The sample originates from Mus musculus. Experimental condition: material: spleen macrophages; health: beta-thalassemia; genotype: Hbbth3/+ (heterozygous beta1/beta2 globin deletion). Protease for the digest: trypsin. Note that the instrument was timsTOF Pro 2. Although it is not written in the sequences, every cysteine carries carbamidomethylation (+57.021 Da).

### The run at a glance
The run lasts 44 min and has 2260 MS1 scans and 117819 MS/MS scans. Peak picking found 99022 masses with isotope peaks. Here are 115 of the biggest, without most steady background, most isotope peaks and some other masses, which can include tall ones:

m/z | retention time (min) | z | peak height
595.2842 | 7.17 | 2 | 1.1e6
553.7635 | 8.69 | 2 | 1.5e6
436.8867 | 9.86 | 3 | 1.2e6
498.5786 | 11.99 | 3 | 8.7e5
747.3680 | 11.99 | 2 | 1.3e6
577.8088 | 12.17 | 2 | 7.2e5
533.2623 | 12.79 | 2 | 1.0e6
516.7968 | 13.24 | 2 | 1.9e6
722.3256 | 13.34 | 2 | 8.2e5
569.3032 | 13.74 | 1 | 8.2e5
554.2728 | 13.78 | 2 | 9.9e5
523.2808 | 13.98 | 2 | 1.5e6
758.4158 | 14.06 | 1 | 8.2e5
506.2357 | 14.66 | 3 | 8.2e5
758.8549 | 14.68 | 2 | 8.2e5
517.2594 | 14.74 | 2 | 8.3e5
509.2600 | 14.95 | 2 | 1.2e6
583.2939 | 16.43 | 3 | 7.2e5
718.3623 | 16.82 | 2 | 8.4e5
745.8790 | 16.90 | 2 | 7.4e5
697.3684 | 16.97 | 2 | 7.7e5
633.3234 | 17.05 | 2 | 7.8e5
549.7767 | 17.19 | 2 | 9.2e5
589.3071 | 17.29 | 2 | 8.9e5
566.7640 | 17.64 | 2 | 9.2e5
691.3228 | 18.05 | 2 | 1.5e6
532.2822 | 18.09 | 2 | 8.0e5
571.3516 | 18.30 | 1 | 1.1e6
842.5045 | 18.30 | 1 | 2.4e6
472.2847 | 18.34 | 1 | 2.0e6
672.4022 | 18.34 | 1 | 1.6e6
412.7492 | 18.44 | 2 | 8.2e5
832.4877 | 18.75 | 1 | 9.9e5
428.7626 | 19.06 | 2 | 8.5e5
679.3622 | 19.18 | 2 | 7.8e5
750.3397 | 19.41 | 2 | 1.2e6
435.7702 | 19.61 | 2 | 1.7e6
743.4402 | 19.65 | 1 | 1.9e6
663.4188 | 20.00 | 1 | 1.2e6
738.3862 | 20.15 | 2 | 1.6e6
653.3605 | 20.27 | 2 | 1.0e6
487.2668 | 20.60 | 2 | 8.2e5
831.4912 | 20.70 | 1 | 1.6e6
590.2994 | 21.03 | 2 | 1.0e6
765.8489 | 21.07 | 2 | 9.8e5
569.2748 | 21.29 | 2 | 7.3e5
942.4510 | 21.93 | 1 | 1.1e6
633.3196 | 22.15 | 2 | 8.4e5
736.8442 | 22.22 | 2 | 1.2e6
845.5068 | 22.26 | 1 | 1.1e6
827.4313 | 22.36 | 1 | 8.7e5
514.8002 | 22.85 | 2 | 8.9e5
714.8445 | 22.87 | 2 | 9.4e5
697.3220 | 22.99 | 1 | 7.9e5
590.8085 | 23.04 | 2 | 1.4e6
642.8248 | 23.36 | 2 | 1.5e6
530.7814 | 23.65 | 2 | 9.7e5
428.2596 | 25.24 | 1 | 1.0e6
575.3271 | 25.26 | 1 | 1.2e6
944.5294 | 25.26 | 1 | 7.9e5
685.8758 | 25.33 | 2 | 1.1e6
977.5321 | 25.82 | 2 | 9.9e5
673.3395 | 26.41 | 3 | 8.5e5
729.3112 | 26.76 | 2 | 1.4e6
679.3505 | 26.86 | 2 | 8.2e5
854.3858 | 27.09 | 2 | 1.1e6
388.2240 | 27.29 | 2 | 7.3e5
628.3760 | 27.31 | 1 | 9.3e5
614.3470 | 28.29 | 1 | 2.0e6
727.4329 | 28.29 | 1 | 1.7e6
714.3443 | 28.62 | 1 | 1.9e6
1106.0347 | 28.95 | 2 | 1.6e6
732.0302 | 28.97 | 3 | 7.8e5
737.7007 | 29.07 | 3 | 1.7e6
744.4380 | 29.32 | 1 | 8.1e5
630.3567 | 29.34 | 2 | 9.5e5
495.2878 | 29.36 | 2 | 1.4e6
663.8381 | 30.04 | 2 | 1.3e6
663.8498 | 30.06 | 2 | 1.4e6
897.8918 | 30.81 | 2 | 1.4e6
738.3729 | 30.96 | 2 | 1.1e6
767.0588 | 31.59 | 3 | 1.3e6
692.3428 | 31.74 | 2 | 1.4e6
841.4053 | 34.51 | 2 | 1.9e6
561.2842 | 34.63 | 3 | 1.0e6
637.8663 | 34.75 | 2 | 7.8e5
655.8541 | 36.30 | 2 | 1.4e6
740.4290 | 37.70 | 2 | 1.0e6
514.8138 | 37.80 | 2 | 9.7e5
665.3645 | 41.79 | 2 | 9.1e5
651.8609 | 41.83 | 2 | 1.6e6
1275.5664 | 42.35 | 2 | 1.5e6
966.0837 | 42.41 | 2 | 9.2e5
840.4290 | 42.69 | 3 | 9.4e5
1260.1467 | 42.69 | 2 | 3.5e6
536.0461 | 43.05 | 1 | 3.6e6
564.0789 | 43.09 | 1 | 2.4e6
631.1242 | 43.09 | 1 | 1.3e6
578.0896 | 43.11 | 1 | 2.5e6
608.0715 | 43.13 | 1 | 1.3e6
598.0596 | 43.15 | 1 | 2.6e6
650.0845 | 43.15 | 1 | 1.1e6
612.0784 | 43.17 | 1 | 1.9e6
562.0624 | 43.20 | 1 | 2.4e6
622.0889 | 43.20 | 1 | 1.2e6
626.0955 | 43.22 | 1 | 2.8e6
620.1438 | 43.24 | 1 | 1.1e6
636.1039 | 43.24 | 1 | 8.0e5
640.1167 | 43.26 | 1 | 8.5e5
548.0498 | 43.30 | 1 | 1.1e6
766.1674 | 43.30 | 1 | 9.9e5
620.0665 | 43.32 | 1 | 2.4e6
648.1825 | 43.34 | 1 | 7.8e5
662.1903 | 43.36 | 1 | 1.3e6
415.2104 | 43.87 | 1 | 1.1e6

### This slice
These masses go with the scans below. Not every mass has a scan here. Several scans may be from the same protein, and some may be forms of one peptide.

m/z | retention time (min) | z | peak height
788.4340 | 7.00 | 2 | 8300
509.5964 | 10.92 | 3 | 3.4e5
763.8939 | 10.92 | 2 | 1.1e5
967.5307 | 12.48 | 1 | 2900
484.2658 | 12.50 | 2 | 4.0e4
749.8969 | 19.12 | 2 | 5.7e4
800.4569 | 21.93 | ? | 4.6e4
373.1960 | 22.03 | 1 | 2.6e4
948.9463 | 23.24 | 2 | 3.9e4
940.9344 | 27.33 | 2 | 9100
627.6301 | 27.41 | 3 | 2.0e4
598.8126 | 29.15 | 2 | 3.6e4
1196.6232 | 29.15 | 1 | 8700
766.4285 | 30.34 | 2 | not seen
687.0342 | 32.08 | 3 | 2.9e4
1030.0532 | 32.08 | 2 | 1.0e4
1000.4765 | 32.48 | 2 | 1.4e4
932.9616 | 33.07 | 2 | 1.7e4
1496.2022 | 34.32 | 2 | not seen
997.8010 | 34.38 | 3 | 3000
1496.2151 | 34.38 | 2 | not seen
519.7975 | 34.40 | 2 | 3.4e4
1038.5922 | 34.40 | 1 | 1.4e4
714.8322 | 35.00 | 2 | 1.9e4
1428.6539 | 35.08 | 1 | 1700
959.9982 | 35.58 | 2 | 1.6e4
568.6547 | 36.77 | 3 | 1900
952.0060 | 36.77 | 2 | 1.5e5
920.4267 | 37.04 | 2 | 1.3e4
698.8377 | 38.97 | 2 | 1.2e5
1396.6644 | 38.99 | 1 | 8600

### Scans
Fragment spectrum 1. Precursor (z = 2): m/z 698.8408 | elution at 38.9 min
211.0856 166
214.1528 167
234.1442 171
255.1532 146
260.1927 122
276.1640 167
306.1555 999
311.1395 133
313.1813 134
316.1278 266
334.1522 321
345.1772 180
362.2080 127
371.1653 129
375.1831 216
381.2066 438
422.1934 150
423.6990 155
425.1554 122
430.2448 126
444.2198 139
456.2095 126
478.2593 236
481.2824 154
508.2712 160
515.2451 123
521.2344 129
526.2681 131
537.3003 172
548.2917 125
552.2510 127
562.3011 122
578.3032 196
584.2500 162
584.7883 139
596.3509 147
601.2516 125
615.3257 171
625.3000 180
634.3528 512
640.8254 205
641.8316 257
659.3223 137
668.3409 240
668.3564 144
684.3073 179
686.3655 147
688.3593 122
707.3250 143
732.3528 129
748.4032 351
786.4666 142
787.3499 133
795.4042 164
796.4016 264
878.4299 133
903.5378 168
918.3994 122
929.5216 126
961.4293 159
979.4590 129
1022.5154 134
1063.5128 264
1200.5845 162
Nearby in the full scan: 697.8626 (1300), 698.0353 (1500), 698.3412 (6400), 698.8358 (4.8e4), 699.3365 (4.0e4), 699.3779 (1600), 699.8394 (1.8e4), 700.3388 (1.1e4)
Interpretation: FWWENPGVFSK
Confidence in the match: 0.99
From: Myeloperoxidase (Mpo, P11247)
Ion assignments: 306.1555 (a2+) | 634.3528 (y6+) | 381.2066 (y3+) | 748.4032 (y7+) | 334.1522 (b2+) | 1063.5128 (y9+) | 625.3000 (y10++) | 537.3003 (y5+) | 234.1442 (y2+)

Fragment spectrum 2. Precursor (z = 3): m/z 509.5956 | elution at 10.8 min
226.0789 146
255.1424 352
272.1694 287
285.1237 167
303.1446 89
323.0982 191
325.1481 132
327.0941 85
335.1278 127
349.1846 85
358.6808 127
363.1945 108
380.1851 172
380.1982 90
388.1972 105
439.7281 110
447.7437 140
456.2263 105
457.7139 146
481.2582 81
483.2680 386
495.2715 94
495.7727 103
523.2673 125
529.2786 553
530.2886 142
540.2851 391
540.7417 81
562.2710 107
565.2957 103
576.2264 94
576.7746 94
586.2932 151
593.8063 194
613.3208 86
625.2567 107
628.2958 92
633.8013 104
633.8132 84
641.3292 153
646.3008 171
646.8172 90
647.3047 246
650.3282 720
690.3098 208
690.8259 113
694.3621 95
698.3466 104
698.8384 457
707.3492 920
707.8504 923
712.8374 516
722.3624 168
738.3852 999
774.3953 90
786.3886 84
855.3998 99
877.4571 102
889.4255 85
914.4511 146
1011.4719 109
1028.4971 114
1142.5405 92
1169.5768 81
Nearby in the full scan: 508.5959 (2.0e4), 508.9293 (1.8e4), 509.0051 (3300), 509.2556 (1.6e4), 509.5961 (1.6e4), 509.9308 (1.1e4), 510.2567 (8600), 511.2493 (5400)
Interpretation: LNNQYRPTGPNPR
Confidence in the match: 0.99
From: Myeloperoxidase (Mpo, P11247)
Ion assignments: 738.3852 (y7+) | 707.8504 (y12++ isotope) | 707.3492 (y12++) | 650.3282 (y11++) | 529.2786 (y9++) | 698.8384 (y12-NH3++) | 540.2851 (y5+) | 483.2680 (y4+) | 255.1424 (y2-NH3+) | 272.1694 (y2+) | 641.3292 (y6+) | 447.7437 (y8++) | 325.1481 (b3-NH3+) | 562.2710 (internal-NQYR) | 698.3466 (y12-H2O++) | 877.4571 (y8-NH3+)

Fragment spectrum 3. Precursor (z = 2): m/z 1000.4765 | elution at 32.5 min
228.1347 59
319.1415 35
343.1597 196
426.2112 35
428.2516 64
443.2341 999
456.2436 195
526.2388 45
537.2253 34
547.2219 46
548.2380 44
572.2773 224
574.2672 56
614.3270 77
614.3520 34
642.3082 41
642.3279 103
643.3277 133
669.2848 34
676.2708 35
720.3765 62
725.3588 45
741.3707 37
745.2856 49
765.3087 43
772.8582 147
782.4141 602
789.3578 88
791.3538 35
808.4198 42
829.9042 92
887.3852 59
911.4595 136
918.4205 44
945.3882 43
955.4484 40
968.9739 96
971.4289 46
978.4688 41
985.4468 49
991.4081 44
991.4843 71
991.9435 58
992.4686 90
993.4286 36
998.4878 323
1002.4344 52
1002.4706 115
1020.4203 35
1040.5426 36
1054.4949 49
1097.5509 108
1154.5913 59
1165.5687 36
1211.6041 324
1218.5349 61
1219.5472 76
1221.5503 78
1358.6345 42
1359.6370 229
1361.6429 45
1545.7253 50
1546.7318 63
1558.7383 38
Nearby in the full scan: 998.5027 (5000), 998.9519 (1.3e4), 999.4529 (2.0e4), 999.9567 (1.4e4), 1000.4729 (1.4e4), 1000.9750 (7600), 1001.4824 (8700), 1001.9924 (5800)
Interpretation: NIDIWM[+15.9949]GGVSEPLEPNGR
Confidence in the match: 0.99
From: Myeloperoxidase (Mpo, P11247)
Ion assignments: 443.2341 (y4+) | 782.4141 (y7+) | 1211.6041 (y12+) | 998.4878 (y9+) | 572.2773 (y5+) | 343.1597 (b3+) | 456.2436 (b4+) | 772.8582 (y14++) | 911.4595 (y8+) | 1002.4706 (b9+) | 1097.5509 (y10+) | 642.3279 (b5+) | 789.3578 (b6+) | 614.3270 (a5+) | 1219.5472 (b11+ isotope) | 991.4843 (parent-H2O++) | 428.2516 (a4+) | 1218.5349 (b11+) | 1154.5913 (y11+) | 228.1347 (b2+) | 985.4468 (b9-NH3+) | 725.3588 (b6-CH4SO+) | 1358.6345 (y13+) | 426.2112 (y4-NH3+)

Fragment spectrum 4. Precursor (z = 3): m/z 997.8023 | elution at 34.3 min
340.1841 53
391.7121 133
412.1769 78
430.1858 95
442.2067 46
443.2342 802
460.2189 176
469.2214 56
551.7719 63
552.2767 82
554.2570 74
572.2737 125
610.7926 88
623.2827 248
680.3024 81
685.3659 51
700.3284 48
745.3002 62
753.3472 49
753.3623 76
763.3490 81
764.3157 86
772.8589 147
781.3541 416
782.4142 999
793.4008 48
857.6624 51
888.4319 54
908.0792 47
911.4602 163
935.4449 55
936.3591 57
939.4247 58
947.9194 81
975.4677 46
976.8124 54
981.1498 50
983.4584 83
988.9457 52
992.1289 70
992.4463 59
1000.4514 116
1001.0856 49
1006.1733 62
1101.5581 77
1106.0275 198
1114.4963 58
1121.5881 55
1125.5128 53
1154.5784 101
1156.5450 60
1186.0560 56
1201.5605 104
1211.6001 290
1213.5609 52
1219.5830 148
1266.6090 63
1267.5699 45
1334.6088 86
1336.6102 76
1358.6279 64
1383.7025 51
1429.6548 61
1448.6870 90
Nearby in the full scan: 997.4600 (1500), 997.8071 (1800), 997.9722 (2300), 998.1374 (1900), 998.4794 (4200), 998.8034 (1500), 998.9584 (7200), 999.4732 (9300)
Against scan 3, the neutral mass is about 991.45 Da heavier. Recurring here: scan 3's y4+, y5+, y7+, y8+, y11+, y12+, y13+ and y14++. Shifted by that mass: that scan's b2+ to 1219.5830 (b11+ here), b3+ to 1334.6088 (b12+ here).
Interpretation: LM[+15.9949]AQYGTPNNIDIWM[+15.9949]GGVSEPLEPNGR
Confidence in the match: 0.99
From: Myeloperoxidase (Mpo, P11247)
Ion assignments: 782.4142 (y7+) | 443.2342 (y4+) | 781.3541 (b7+) | 1211.6001 (y12+) | 623.2827 (b5+) | 1106.0275 (y20++) | 460.2189 (b4+) | 911.4602 (y8+) | 1219.5830 (b11+) | 772.8589 (y14++) | 391.7121 (y7++) | 572.2737 (y5+) | 1201.5605 (b11-H2O+) | 1154.5784 (y11+) | 764.3157 (b7-NH3+) | 1334.6088 (b12+) | 763.3490 (b7-H2O+) | 680.3024 (b6+) | 753.3623 (a7+) | 554.2570 (internal-PNNID) | 992.1289 (parent-NH3+++) | 1358.6279 (y13+) | 1266.6090 (y23++) | 1429.6548 (b13-H2O+) | 1156.5450 (y21++) | 992.4463 (b9+) | 340.1841 (internal-EPL) | 685.3659 (y6+) | 442.2067 (b4-H2O+)

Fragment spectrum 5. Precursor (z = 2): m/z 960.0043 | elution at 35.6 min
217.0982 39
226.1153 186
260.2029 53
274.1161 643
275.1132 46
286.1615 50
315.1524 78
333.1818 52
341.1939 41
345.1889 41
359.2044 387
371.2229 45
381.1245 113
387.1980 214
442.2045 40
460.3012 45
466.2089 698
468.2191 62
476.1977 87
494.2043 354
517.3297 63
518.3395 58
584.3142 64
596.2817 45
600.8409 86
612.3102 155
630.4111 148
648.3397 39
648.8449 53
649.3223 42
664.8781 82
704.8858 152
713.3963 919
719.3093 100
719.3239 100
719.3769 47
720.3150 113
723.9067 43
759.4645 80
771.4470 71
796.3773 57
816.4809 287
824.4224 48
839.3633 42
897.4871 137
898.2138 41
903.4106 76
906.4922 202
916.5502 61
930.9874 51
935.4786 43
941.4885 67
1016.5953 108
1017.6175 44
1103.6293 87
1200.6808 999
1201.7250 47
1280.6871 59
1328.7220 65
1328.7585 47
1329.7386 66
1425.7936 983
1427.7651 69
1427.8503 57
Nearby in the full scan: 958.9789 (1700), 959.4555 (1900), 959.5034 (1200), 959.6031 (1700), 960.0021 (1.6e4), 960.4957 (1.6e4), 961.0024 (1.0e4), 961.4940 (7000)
Interpretation: not identified

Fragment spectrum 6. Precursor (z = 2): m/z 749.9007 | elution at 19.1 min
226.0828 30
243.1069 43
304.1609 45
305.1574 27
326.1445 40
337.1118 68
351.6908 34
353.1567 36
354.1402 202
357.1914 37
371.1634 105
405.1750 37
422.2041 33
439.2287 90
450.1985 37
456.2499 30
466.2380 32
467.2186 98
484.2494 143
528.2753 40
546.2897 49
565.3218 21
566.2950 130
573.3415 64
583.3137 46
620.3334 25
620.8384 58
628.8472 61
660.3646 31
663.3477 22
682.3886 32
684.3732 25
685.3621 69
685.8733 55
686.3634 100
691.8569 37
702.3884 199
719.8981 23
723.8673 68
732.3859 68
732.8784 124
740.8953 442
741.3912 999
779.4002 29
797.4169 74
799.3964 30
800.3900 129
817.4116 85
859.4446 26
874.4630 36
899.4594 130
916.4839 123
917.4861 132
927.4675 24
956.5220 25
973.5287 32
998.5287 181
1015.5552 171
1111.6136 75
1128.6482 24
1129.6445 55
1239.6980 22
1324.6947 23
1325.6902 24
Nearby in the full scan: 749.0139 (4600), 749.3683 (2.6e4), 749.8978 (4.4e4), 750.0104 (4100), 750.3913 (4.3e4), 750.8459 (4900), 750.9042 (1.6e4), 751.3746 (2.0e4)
Interpretation: QNQIVVDEIRER
Confidence in the match: 0.99
From: Myeloperoxidase (Mpo, P11247)
Ion assignments: 741.3912 (parent-NH3++) | 740.8953 (parent-H2O++) | 354.1402 (b3-NH3+) | 702.3884 (y5+) | 998.5287 (y8-NH3+) | 1015.5552 (y8+) | 484.2494 (b4+) | 917.4861 (y7+ isotope) | 566.2950 (b5-NH3+) | 899.4594 (y7-NH3+) | 800.3900 (y6-NH3+) | 916.4839 (y7+) | 371.1634 (b3+) | 467.2186 (b4-NH3+) | 817.4116 (y6+) | 1111.6136 (y9-NH3+) | 797.4169 (b7+) | 685.3621 (y5-NH3+) | 573.3415 (y4+) | 628.8472 (y10++) | 685.8733 (y11++) | 583.3137 (b5+) | 304.1609 (y2+) | 243.1069 (b2+) | 528.2753 (internal-EIRE) | 353.1567 (b3-H2O+) | 682.3886 (b6+) | 466.2380 (b4-H2O+) | 799.3964 (y6-H2O+) | 226.0828 (b2-NH3+) | 779.4002 (b7-H2O+) | 684.3732 (y5-H2O+) | 620.3334 (y10-NH3++) | 1325.6902 (b11+ isotope) | 1128.6482 (y9+) | 1324.6947 (b11+)

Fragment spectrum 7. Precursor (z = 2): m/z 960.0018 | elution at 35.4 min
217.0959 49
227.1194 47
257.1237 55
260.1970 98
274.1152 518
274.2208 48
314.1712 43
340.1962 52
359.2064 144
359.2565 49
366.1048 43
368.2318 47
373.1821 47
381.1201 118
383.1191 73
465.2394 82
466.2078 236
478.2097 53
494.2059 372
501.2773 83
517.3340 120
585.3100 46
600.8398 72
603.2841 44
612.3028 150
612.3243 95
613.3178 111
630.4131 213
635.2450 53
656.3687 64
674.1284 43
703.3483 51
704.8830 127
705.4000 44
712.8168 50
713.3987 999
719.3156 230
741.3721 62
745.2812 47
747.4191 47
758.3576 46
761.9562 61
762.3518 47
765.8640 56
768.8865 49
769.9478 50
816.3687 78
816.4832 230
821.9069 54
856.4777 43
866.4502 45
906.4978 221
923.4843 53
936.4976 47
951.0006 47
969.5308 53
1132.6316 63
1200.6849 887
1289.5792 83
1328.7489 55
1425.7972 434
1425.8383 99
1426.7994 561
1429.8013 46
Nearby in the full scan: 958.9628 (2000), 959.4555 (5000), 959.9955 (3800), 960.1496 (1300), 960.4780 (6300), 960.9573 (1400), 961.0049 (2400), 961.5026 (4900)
Interpretation: unassigned

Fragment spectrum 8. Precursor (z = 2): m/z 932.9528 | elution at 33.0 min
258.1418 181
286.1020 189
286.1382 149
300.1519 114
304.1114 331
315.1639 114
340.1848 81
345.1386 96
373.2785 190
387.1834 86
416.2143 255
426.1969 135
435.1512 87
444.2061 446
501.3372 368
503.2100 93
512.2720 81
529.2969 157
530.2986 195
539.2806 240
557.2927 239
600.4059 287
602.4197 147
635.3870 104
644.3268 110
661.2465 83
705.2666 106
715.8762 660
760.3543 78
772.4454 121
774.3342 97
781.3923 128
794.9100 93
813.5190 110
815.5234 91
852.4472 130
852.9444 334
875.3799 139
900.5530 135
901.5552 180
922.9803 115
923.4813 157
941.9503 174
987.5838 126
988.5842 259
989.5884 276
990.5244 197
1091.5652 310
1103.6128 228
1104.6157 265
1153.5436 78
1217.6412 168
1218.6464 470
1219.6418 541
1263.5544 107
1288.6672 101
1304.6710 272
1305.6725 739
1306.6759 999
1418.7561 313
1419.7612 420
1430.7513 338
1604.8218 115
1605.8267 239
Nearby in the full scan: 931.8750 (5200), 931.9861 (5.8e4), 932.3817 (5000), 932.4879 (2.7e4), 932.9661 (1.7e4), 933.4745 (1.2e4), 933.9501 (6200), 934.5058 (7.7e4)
Interpretation: SSEMPELTSMHTLFVR
Confidence in the match: 0.90
From: Myeloperoxidase (Mpo, P11247)
Ion assignments: 715.8762 (y12++) | 1430.7513 (y12+) | 304.1114 (b3+) | 1091.5652 (y9+) | 990.5244 (y8+) | 286.1020 (b3-H2O+) | 875.3799 (b8+) | 781.3923 (y13++) | 772.4454 (y6+) | 635.3870 (y5+) | 774.3342 (b7+) | 435.1512 (b4+) | 661.2465 (b6+)

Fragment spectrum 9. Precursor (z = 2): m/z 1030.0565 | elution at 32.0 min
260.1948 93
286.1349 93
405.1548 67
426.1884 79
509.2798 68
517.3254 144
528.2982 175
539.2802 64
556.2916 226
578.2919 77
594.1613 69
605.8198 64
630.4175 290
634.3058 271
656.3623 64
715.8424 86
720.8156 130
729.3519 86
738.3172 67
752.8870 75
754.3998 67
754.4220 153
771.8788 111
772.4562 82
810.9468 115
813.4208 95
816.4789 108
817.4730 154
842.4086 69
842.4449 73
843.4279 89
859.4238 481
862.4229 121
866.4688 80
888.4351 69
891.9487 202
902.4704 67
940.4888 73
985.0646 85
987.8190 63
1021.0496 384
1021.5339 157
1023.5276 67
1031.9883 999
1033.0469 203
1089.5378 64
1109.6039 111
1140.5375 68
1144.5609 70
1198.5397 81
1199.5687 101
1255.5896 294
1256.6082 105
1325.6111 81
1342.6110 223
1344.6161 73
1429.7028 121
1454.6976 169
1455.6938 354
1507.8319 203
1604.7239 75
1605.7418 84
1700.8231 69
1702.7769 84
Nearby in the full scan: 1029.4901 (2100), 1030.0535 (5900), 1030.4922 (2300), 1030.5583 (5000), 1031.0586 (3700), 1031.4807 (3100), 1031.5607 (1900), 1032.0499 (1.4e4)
Interpretation: RFCGLPQPSTVGELGTVLK
Confidence in the match: 0.90
From: Myeloperoxidase (Mpo, P11247)
Ion assignments: 859.4238 (b7+) | 1021.0496 (parent-H2O++) | 630.4175 (y6+) | 634.3058 (b5+) | 891.9487 (b17-NH3++) | 1021.5339 (parent-NH3++) | 517.3254 (y5+) | 1429.7028 (b13+) | 771.8788 (b14++) | 816.4789 (y8+) | 260.1948 (y2+) | 1144.5609 (b10+) | 1700.8231 (b16+) | 842.4086 (b7-NH3+) | 656.3623 (y13-NH3++)

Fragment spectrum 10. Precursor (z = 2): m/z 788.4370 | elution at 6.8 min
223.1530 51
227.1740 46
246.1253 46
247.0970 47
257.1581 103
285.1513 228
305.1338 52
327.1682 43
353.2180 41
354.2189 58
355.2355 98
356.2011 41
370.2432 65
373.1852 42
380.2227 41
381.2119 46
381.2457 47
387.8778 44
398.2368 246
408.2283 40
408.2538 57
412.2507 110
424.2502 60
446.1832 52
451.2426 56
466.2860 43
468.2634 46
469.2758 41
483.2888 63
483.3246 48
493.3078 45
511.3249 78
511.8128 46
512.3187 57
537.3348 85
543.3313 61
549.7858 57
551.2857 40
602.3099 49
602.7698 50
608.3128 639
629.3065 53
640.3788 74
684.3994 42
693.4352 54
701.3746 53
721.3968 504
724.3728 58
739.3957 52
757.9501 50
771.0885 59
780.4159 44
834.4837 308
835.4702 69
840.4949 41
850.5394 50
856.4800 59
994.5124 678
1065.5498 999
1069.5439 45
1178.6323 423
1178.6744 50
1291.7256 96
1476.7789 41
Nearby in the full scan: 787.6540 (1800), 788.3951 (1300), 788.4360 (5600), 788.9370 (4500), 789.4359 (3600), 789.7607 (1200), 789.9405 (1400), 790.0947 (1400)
Interpretation: VGQLLACLIGTQFR
Confidence in the match: 0.99
From: Myeloperoxidase (Mpo, P11247)
Ion assignments: 1065.5498 (y9+) | 994.5124 (y8+) | 608.3128 (y5+) | 721.3968 (y6+) | 1178.6323 (y10+) | 834.4837 (y7+) | 398.2368 (b4+) | 285.1513 (b3+) | 257.1581 (a3+) | 355.2355 (internal-QLL) | 1291.7256 (y11+) | 511.3249 (b5+) | 370.2432 (a4+) | 724.3728 (b7-H2O+) | 701.3746 (y12-H2O++) | 483.3246 (a5+) | 227.1740 (internal-LL) | 381.2119 (b4-NH3+) | 493.3078 (b5-H2O+) | 1476.7789 (y13+) | 380.2227 (b4-H2O+) | 551.2857 (y4+)

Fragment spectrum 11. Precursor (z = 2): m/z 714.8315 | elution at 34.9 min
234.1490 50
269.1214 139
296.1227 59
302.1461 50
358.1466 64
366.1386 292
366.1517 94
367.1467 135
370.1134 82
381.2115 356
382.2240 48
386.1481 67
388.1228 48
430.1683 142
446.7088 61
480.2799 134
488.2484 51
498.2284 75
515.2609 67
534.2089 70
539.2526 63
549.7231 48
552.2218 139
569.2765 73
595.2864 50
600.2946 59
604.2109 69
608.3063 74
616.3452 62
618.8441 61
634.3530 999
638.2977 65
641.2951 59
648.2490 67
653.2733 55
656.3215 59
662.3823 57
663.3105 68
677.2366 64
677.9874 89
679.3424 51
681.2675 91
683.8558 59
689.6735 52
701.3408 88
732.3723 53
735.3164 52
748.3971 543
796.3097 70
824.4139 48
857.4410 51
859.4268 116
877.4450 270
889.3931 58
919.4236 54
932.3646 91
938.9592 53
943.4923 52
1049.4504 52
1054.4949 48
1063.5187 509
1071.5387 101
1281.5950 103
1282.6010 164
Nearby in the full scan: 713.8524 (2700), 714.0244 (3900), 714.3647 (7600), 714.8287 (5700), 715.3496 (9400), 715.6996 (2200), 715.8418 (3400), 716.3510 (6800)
Against scan 1, this peptide measures about 31.98 Da heavier. Recurring here: scan 1's y3+, y6+, y7+ and y9+. Moved by the same mass, divided by the ion's charge: scan 1's b2+ to 366.1386, y10++ to 641.2951.
Interpretation: FW[+31.9898]WENPGVFSK
Confidence in the match: 0.90
From: Myeloperoxidase (Mpo, P11247)
Ion assignments: 634.3530 (y6+) | 748.3971 (y7+) | 1063.5187 (y9+) | 381.2115 (y3+) | 366.1386 (b2+) | 877.4450 (y8+) | 430.1683 (internal-WEN) | 269.1214 (internal-NPG) | 552.2218 (b3+) | 480.2799 (y4+) | 859.4268 (y8-H2O+) | 1281.5950 (y10+) | 681.2675 (b4+) | 932.3646 (b7-NH3+) | 534.2089 (b3-H2O+) | 616.3452 (y6-H2O+) | 641.2951 (y10++) | 653.2733 (a4+) | 488.2484 (internal-PGVFS)

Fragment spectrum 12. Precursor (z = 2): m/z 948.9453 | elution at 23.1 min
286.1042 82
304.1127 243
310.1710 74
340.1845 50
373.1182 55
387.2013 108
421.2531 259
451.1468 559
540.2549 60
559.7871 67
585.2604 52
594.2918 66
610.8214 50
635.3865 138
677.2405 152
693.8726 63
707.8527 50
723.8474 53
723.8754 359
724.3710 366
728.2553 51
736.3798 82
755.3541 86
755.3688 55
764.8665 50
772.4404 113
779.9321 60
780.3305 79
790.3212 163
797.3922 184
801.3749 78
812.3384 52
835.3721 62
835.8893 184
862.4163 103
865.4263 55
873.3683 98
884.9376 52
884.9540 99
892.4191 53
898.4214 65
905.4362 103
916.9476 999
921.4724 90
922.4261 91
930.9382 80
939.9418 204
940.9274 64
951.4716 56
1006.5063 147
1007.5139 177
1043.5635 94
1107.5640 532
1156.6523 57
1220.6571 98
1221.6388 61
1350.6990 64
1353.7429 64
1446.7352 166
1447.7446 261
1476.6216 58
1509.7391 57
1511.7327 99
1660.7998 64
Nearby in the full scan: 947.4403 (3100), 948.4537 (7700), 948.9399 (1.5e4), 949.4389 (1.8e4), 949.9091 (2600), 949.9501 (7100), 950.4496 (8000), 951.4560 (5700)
Compared with scan 8, the neutral mass is about 31.98 Da heavier. Recurring here: scan 8's b3+, y5+ and y6+. Moved by the same mass, divided by the ion's charge: that scan's y13++ to 797.3922.
Interpretation: SSEM[+15.9949]PELTSM[+15.9949]HTLFVR
Confidence in the match: 0.99
From: Myeloperoxidase (Mpo, P11247)
Ion assignments: 916.9476 (parent-CH4SO++) | 451.1468 (b4+) | 1107.5640 (y9+) | 724.3710 (y12++ isotope) | 723.8754 (y12++) | 1447.7446 (y12+ isotope) | 421.2531 (y3+) | 304.1127 (b3+) | 939.9418 (parent-H2O++) | 797.3922 (y13++) | 1007.5139 (y8+ isotope) | 1446.7352 (y12+) | 790.3212 (b7+) | 677.2405 (b6+) | 1006.5063 (y8+) | 635.3865 (y5+) | 772.4404 (y6+) | 905.4362 (y15++) | 1220.6571 (y10+) | 873.3683 (b8-H2O+) | 1043.5635 (y9-CH4SO+) | 286.1042 (b3-H2O+) | 1476.6216 (b13+) | 610.8214 (y10++) | 340.1845 (internal-PEL)

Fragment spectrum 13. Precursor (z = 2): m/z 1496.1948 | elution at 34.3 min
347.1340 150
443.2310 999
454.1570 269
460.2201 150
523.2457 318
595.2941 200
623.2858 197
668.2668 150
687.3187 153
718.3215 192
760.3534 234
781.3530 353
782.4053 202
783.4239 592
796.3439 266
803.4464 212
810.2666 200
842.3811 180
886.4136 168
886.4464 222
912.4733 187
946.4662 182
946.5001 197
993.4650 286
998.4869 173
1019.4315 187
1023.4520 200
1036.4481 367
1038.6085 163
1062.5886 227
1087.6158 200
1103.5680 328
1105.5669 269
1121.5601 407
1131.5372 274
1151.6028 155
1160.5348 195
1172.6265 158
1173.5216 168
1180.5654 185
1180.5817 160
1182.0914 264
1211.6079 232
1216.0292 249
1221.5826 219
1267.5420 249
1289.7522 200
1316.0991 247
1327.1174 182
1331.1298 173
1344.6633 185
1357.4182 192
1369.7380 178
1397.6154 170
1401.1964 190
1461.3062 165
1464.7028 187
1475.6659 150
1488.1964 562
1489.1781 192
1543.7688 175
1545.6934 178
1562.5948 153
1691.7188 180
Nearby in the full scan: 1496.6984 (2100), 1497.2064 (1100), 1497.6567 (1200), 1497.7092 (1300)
The same neutral mass as scan 4, at another charge and at about the same time. Shared peaks include that scan's b4+, b5+, b7+, y4+, y7+ and y12+.
Interpretation: LM[+15.9949]AQYGTPNNIDIWM[+15.9949]GGVSEPLEPNGR
Confidence in the match: 0.90
From: Myeloperoxidase (Mpo, P11247)
Ion assignments: 443.2310 (y4+) | 781.3530 (b7+) | 1211.6079 (y12+) | 782.4053 (y7+) | 623.2858 (b5+) | 998.4869 (y9+) | 460.2201 (b4+)

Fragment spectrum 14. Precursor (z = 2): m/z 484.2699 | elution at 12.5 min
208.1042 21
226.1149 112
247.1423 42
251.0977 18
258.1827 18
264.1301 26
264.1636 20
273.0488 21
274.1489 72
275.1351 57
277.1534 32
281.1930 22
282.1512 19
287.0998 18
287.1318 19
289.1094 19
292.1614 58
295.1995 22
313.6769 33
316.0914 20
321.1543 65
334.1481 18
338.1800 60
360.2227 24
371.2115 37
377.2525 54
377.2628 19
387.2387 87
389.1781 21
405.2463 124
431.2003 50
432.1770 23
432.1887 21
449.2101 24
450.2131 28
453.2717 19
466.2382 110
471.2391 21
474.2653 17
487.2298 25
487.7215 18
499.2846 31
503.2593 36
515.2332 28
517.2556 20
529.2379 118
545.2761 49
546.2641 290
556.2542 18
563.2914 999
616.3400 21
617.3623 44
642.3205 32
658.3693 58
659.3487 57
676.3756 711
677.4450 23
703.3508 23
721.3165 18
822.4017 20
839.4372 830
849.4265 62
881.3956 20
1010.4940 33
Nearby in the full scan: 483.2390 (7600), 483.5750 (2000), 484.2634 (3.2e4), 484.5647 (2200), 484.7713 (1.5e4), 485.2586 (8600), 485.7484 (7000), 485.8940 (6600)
Interpretation: KYLPQYR
Confidence in the match: 0.99
From: Myeloperoxidase (Mpo, P11247)
Ion assignments: 563.2914 (y4+) | 839.4372 (y6+) | 676.3756 (y5+) | 546.2641 (y4-NH3+) | 405.2463 (b3+) | 466.2382 (y3+) | 387.2387 (b3-H2O+) | 321.1543 (y2-NH3+) | 338.1800 (y2+) | 292.1614 (b2+) | 275.1351 (b2-NH3+) | 659.3487 (y5-NH3+) | 377.2525 (a3+) | 545.2761 (y4-H2O+) | 277.1534 (internal-YL) | 449.2101 (y3-NH3+) | 389.1781 (internal-PQY) | 822.4017 (y6-NH3+) | 282.1512 (y4++)

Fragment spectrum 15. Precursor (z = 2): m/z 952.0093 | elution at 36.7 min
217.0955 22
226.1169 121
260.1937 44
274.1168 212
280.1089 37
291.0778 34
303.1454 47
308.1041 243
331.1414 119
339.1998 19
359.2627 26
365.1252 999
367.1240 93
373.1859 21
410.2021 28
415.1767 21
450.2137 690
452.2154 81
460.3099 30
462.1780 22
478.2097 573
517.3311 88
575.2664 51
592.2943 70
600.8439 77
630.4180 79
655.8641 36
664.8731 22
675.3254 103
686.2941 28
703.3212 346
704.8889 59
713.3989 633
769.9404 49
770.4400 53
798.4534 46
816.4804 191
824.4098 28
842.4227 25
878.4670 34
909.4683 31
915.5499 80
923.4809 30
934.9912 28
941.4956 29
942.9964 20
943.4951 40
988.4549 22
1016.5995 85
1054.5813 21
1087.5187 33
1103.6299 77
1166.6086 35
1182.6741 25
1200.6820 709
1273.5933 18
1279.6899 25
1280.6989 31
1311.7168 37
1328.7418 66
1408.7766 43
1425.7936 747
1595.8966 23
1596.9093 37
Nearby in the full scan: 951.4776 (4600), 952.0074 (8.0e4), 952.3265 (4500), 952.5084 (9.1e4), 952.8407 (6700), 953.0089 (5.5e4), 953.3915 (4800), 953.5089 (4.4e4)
Compared with scan 9, this peptide measures about 156.09 Da lighter. Shared peaks include that scan's y2+, y5+, y6+ and y8+. Shifted by that mass: that scan's b5+ to 478.2097 (b4+ here), b7+ to 703.3212 (b6+ here), b10+ to 988.4549 (b9+ here), b13+ to 1273.5933 (b12+ here).
Interpretation: FCGLPQPSTVGELGTVLK
Confidence in the match: 0.99
From: Myeloperoxidase (Mpo, P11247)
Ion assignments: 365.1252 (b3+) | 1425.7936 (y14+) | 1200.6820 (y12+) | 450.2137 (a4+) | 713.3989 (y14++) | 478.2097 (b4+) | 703.3212 (b6+) | 308.1041 (b2+) | 816.4804 (y8+) | 226.1169 (internal-PQ) | 331.1414 (internal-CGL) | 675.3254 (a6+) | 517.3311 (y5+) | 1016.5995 (y10+) | 915.5499 (y9+) | 630.4180 (y6+) | 1103.6299 (y11+) | 600.8439 (y12++) | 1328.7418 (y13+) | 704.8889 (y14-NH3++) | 770.4400 (y15++ isotope) | 575.2664 (b5+) | 769.9404 (y15++) | 798.4534 (y16++) | 260.1937 (y2+) | 1408.7766 (y14-NH3+) | 943.4951 (parent-NH3++) | 280.1089 (a2+) | 1311.7168 (y13-NH3+) | 1596.9093 (y16+ isotope) | 655.8641 (y13-H2O++) | 878.4670 (y17++) | 1087.5187 (b10+) | 460.3099 (y4+) | 686.2941 (b6-NH3+) | 410.2021 (internal-PQPS) | 359.2627 (y3+) | 1182.6741 (y12-H2O+) | 1595.8966 (y16+) | 988.4549 (b9+) | 664.8731 (y13++) | 942.9964 (parent-H2O++) | 339.1998 (internal-LPQ) | 1273.5933 (b12+)

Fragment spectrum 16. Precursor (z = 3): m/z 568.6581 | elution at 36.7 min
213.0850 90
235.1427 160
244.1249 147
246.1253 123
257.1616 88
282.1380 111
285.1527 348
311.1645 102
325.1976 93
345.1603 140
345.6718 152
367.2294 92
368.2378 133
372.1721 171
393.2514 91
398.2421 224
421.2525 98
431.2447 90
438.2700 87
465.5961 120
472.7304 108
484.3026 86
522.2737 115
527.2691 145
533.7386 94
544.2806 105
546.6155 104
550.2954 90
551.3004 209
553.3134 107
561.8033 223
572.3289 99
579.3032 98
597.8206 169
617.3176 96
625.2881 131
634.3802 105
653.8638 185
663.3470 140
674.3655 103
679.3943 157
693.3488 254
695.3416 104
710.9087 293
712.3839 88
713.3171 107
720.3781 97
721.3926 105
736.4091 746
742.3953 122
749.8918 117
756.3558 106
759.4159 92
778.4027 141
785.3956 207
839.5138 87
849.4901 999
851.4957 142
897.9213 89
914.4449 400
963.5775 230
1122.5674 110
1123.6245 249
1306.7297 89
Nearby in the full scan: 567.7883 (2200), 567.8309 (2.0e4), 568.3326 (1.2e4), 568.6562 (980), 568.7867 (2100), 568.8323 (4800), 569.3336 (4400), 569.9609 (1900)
Compared with scan 10, this peptide measures about 128.09 Da heavier. The peaks in common include that scan's b3+ and b4+. Moved by the same mass: scan 10's y4+ to 679.3943 (y5+ here), y5+ to 736.4091 (y6+ here), y6+ to 849.4901 (y7+ here), y10+ to 1306.7297 (y11+ here).
Interpretation: VGQLLACLIGTQFRK
Confidence in the match: 0.99
From: Myeloperoxidase (Mpo, P11247)
Ion assignments: 849.4901 (y7+) | 736.4091 (y6+) | 285.1527 (b3+) | 398.2421 (b4+) | 561.8033 (y9++) | 653.8638 (y11++) | 679.3943 (y5+) | 345.1603 (internal-LAC) | 742.3953 (b7+) | 1306.7297 (y11+) | 257.1616 (a3+)

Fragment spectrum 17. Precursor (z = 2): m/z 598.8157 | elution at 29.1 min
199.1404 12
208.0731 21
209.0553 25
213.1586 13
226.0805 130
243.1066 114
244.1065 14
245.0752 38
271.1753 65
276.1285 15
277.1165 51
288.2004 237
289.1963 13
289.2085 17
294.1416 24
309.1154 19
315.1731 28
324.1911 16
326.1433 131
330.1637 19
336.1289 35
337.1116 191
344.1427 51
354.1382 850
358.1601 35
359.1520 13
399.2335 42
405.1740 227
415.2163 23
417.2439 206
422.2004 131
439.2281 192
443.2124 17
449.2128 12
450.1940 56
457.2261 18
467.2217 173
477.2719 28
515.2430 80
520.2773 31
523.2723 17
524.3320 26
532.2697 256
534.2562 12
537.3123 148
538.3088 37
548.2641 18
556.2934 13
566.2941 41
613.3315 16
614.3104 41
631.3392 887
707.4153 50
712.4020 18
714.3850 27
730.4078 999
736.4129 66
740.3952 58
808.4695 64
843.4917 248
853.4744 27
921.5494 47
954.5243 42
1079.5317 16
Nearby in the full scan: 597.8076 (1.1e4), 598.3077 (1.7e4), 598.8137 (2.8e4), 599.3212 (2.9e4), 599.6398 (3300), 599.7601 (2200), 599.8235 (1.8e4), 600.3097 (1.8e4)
Interpretation: [-17.0265]-QNQIVVDEIR
Confidence in the match: 0.99
From: Myeloperoxidase (Mpo, P11247)
Ion assignments: 730.4078 (y6+) | 631.3392 (y5+) | 354.1382 (b3+) | 532.2697 (y4+) | 843.4917 (y7+) | 288.2004 (y2+) | 417.2439 (y3+) | 439.2281 (a4+) | 337.1116 (b3-NH3+) | 467.2217 (b4+) | 326.1433 (a3+) | 226.0805 (b2+) | 243.1066 (internal-NQ) | 515.2430 (y4-NH3+) | 271.1753 (y2-NH3+) | 450.1940 (b4-NH3+) | 344.1427 (internal-VDE) | 954.5243 (y8-NH3+) | 399.2335 (y3-H2O+) | 614.3104 (y5-NH3+) | 566.2941 (b5+) | 245.0752 (internal-DE) | 358.1601 (internal-DEI) | 336.1289 (b3-H2O+) | 477.2719 (y8-H2O++) | 209.0553 (b2-NH3+) | 208.0731 (b2-H2O+) | 457.2261 (internal-VDEI) | 712.4020 (y6-H2O+) | 443.2124 (internal-VVDE) | 613.3315 (y5-H2O+) | 213.1586 (internal-IV) | 449.2128 (b4-H2O+)

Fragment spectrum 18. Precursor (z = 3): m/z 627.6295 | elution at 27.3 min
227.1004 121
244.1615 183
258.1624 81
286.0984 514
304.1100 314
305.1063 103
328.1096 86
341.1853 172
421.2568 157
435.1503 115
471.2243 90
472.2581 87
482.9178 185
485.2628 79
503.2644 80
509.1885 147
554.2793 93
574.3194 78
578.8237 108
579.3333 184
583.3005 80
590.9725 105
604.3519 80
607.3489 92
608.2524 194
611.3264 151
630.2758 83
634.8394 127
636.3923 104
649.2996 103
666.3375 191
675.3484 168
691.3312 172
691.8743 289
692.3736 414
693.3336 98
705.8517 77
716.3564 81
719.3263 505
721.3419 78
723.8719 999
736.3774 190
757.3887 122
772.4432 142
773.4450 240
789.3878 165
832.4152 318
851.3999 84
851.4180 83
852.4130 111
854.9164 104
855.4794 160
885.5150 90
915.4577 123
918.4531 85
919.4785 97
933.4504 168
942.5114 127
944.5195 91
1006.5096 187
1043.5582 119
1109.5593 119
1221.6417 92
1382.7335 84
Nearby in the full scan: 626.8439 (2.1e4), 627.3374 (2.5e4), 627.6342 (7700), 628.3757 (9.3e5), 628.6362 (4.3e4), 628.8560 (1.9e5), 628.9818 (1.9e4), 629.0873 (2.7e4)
Compared with scan 12, this peptide measures about 16.01 Da lighter. Recurring here: scan 12's b3+, y3+, y6+, y8+ and y12++. Shifted by that mass, divided by the ion's charge: scan 12's y13++ to 789.3878.
Interpretation: SSEMPELTSM[+15.9949]HTLFVR
Confidence in the match: 0.99
From: Myeloperoxidase (Mpo, P11247)
Ion assignments: 723.8719 (y12++) | 286.0984 (b3-H2O+) | 692.3736 (y12-CH4SO++ isotope) | 304.1100 (b3+) | 691.8743 (y12-CH4SO++) | 666.3375 (y11-H2O++) | 1006.5096 (y8+) | 675.3484 (y11++) | 789.3878 (y13++) | 855.4794 (y7-CH4SO+) | 421.2568 (y3+) | 772.4432 (y6+) | 942.5114 (y8-CH4SO+) | 757.3887 (y13-CH4SO++) | 1043.5582 (y9-CH4SO+) | 435.1503 (b4+) | 919.4785 (y7+) | 554.2793 (y9++) | 471.2243 (internal-MPEL) | 1382.7335 (y12-CH4SO+)

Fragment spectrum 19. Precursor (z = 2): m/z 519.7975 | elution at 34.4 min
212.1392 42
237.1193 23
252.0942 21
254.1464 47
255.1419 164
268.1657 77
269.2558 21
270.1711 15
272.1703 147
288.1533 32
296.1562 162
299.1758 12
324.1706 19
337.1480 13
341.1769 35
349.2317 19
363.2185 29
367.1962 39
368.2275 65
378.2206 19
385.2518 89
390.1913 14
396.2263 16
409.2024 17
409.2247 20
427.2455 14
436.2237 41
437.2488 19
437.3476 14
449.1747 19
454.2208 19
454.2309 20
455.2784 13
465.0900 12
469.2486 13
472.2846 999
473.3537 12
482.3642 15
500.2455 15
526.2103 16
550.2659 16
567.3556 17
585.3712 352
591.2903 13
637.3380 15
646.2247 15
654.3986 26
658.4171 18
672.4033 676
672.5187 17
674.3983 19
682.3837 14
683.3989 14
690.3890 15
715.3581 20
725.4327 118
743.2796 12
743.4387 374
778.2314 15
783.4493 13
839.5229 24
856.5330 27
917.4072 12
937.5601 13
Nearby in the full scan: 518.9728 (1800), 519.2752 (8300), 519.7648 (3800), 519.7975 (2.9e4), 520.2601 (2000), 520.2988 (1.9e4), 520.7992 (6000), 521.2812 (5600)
Interpretation: [-17.0265]-QALASISLPR
Confidence in the match: 0.99
From: Myeloperoxidase (Mpo, P11247)
Ion assignments: 472.2846 (y4+) | 672.4033 (y6+) | 743.4387 (y7+) | 585.3712 (y5+) | 255.1419 (y2-NH3+) | 296.1562 (b3+) | 272.1703 (y2+) | 725.4327 (y7-H2O+) | 385.2518 (y3+) | 268.1657 (a3+) | 368.2275 (y3-NH3+) | 436.2237 (b5-H2O+) | 367.1962 (b4+) | 288.1533 (internal-SIS) | 363.2185 (y7-H2O++) | 856.5330 (y8+) | 654.3986 (y6-H2O+) | 454.2309 (b5+) | 567.3556 (y5-H2O+) | 455.2784 (y9-H2O++)

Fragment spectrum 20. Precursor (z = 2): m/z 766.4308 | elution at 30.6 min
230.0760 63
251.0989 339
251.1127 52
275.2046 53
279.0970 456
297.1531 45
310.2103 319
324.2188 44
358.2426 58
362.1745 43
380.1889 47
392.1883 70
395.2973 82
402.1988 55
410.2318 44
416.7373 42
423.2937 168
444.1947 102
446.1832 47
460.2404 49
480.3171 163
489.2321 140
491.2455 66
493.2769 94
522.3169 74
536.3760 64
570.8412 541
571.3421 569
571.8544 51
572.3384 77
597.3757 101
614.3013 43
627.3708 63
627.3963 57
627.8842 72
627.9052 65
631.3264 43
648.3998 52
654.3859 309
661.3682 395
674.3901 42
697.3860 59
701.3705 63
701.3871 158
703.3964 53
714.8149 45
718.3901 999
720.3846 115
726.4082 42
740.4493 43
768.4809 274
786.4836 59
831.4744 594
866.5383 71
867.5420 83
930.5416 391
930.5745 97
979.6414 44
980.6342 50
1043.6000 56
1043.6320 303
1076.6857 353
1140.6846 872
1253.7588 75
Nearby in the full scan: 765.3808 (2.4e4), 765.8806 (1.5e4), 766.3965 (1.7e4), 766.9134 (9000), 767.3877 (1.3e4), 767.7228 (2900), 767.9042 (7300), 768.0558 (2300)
Interpretation: DYLPLVLGPAAM[+15.9949]KK
Confidence in the match: 0.99
From: Myeloperoxidase (Mpo, P11247)
Ion assignments: 718.3901 (y7+) | 1140.6846 (y11+) | 831.4744 (y8+) | 571.3421 (y11++ isotope) | 570.8412 (y11++) | 279.0970 (b2+) | 661.3682 (y6+) | 930.5416 (y9+) | 1076.6857 (y11-CH4SO+) | 251.0989 (a2+) | 310.2103 (internal-PLV) | 1043.6320 (y10+) | 423.2937 (internal-LPLV) | 480.3171 (internal-PLVLG) | 701.3871 (b6+) | 489.2321 (b4+) | 493.2769 (y4+) | 1253.7588 (y12+) | 522.3169 (y10++) | 866.5383 (y9-CH4SO+) | 392.1883 (b3+) | 701.3705 (y7-NH3+) | 358.2426 (y3-CH4SO+) | 627.3963 (y12++) | 275.2046 (y2+) | 297.1531 (internal-GPAA)

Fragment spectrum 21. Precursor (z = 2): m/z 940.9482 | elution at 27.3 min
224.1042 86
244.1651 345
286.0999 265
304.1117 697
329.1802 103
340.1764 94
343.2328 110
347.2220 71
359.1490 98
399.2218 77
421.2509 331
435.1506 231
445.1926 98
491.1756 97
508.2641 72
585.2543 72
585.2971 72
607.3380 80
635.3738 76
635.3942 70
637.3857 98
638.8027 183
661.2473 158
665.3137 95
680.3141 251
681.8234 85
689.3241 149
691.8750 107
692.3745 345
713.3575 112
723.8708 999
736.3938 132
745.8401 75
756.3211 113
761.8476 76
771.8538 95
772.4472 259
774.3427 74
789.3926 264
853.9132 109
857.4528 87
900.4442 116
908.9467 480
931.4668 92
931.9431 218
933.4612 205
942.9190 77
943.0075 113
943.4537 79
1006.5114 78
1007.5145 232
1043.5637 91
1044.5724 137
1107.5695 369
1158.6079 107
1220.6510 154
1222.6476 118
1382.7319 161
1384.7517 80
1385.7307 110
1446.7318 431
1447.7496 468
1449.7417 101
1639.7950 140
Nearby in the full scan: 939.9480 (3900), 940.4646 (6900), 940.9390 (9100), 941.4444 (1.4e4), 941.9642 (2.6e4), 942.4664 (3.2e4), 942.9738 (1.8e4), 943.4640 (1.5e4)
The same neutral mass as scan 18, at another charge and at about the same time. Shared peaks include scan 18's b3+, b4+, y3+, y6+, y8+, y12++ and y13++.
Interpretation: SSEMPELTSM[+15.9949]HTLFVR
Confidence in the match: 0.99
From: Myeloperoxidase (Mpo, P11247)
Ion assignments: 723.8708 (y12++) | 304.1117 (b3+) | 908.9467 (parent-CH4SO++) | 1446.7318 (y12+) | 1107.5695 (y9+) | 421.2509 (y3+) | 286.0999 (b3-H2O+) | 789.3926 (y13++) | 772.4472 (y6+) | 435.1506 (b4+) | 931.9431 (parent-H2O++) | 1382.7319 (y12-CH4SO+) | 661.2473 (b6+) | 1220.6510 (y10+) | 756.3211 (b7-H2O+) | 853.9132 (y14++) | 691.8750 (y12-CH4SO++) | 1043.5637 (y9-CH4SO+) | 1006.5114 (y8+) | 774.3427 (b7+) | 635.3942 (y5+)

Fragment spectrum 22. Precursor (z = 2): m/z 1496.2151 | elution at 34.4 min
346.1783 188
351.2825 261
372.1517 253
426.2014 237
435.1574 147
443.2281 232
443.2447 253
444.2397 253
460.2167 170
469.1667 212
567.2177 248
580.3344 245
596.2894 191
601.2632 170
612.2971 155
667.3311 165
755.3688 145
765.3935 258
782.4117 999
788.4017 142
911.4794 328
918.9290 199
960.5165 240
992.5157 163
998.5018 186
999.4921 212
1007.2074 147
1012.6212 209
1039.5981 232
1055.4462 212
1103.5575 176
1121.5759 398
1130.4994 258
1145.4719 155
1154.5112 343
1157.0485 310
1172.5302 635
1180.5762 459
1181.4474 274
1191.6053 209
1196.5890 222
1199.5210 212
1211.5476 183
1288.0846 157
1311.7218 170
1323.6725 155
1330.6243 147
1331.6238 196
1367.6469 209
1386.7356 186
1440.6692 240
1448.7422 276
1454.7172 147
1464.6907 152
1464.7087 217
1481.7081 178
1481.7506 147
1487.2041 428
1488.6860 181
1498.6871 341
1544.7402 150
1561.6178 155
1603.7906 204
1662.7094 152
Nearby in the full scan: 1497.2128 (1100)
The same neutral mass as scan 4, in a different charge state and at about the same time. The peaks in common include scan 4's b4+, y4+ and y7+.
Interpretation: LM[+15.9949]AQYGTPNNIDIWM[+15.9949]GGVSEPLEPNGR
Confidence in the match: 0.90
From: Myeloperoxidase (Mpo, P11247)
Ion assignments: 782.4117 (y7+) | 1487.2041 (parent-H2O++) | 765.3935 (y7-NH3+) | 426.2014 (y4-NH3+) | 443.2281 (y4+) | 346.1783 (y3+) | 998.5018 (y9+) | 460.2167 (b4+) | 1544.7402 (y14+) | 1330.6243 (y24++)

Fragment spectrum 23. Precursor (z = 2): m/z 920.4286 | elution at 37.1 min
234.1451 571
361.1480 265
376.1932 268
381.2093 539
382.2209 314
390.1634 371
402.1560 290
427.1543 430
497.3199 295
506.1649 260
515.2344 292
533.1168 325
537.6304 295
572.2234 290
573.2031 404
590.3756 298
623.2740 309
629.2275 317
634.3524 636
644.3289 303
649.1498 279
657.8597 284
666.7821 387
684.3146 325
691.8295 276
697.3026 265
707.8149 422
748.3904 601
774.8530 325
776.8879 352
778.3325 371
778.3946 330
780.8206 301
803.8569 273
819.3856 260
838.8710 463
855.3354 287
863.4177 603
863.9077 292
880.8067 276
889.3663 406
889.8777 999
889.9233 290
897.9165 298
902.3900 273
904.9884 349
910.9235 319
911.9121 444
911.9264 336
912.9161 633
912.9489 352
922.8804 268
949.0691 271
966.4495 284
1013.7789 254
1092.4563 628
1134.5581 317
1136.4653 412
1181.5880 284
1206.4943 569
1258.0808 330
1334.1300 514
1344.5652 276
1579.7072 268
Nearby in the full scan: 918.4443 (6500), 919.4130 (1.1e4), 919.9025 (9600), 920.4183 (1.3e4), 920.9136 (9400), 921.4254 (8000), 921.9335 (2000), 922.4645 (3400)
Against scan 1, this peptide measures about 443.18 Da heavier. Recurring here: that scan's y2+, y3+, y6+ and y7+.
Interpretation: DGDRFWWENPGVFSK
Confidence in the match: 0.90
From: Myeloperoxidase (Mpo, P11247)
Ion assignments: 634.3524 (y6+) | 1092.4563 (b8+) | 748.3904 (y7+) | 234.1451 (y2+) | 1206.4943 (b9+) | 381.2093 (y3+) | 838.8710 (b14-NH3++) | 911.9121 (parent-NH3++) | 427.1543 (b4-NH3+) | 776.8879 (y12++) | 803.8569 (b13++)

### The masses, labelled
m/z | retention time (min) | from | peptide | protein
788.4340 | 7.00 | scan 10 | VGQLLACLIGTQFR | Mpo
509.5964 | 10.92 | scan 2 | LNNQYRPTGPNPR | Mpo
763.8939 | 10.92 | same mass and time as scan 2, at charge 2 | LNNQYRPTGPNPR | Mpo
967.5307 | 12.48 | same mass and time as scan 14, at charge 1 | KYLPQYR | Mpo
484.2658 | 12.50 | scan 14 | KYLPQYR | Mpo
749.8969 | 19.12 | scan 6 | QNQIVVDEIRER | Mpo
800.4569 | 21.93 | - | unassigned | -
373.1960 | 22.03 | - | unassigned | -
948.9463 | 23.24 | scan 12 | SSEM[+15.9949]PELTSM[+15.9949]HTLFVR | Mpo
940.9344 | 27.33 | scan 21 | SSEMPELTSM[+15.9949]HTLFVR | Mpo
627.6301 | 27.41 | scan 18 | SSEMPELTSM[+15.9949]HTLFVR | Mpo
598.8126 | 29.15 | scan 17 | [-17.0265]-QNQIVVDEIR | Mpo
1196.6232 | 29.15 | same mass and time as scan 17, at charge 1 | [-17.0265]-QNQIVVDEIR | Mpo
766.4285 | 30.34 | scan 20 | DYLPLVLGPAAM[+15.9949]KK | Mpo
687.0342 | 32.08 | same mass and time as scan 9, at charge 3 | RFCGLPQPSTVGELGTVLK | Mpo
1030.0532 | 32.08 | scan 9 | RFCGLPQPSTVGELGTVLK | Mpo
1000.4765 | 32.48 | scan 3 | NIDIWM[+15.9949]GGVSEPLEPNGR | Mpo
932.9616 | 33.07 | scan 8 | SSEMPELTSMHTLFVR | Mpo
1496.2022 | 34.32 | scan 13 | LM[+15.9949]AQYGTPNNIDIWM[+15.9949]GGVSEPLEPNGR | Mpo
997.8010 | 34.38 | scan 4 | LM[+15.9949]AQYGTPNNIDIWM[+15.9949]GGVSEPLEPNGR | Mpo
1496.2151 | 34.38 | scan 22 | LM[+15.9949]AQYGTPNNIDIWM[+15.9949]GGVSEPLEPNGR | Mpo
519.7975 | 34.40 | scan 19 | [-17.0265]-QALASISLPR | Mpo
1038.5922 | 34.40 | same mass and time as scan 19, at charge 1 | [-17.0265]-QALASISLPR | Mpo
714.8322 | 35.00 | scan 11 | FW[+31.9898]WENPGVFSK | Mpo
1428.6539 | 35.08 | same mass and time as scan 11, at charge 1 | FW[+31.9898]WENPGVFSK | Mpo
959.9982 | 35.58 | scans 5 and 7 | unassigned | -
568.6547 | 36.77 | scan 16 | VGQLLACLIGTQFRK | Mpo
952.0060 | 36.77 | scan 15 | FCGLPQPSTVGELGTVLK | Mpo
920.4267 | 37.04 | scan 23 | DGDRFWWENPGVFSK | Mpo
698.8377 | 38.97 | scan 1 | FWWENPGVFSK | Mpo
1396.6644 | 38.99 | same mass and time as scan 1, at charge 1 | FWWENPGVFSK | Mpo

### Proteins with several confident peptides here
- Scans 1, 2, 3, 4, 6, 8, 9, 10, 11, 12, 13, 14, 15, 16, 17, 18, 19, 20, 21, 22 and 23: 15 peptides of Myeloperoxidase (Mpo, P11247). These scans cover residues 380-395, 435-454, 486-498, 534-545, 578-596, 604-645, 648-662 and 666-675 of its 718 residues.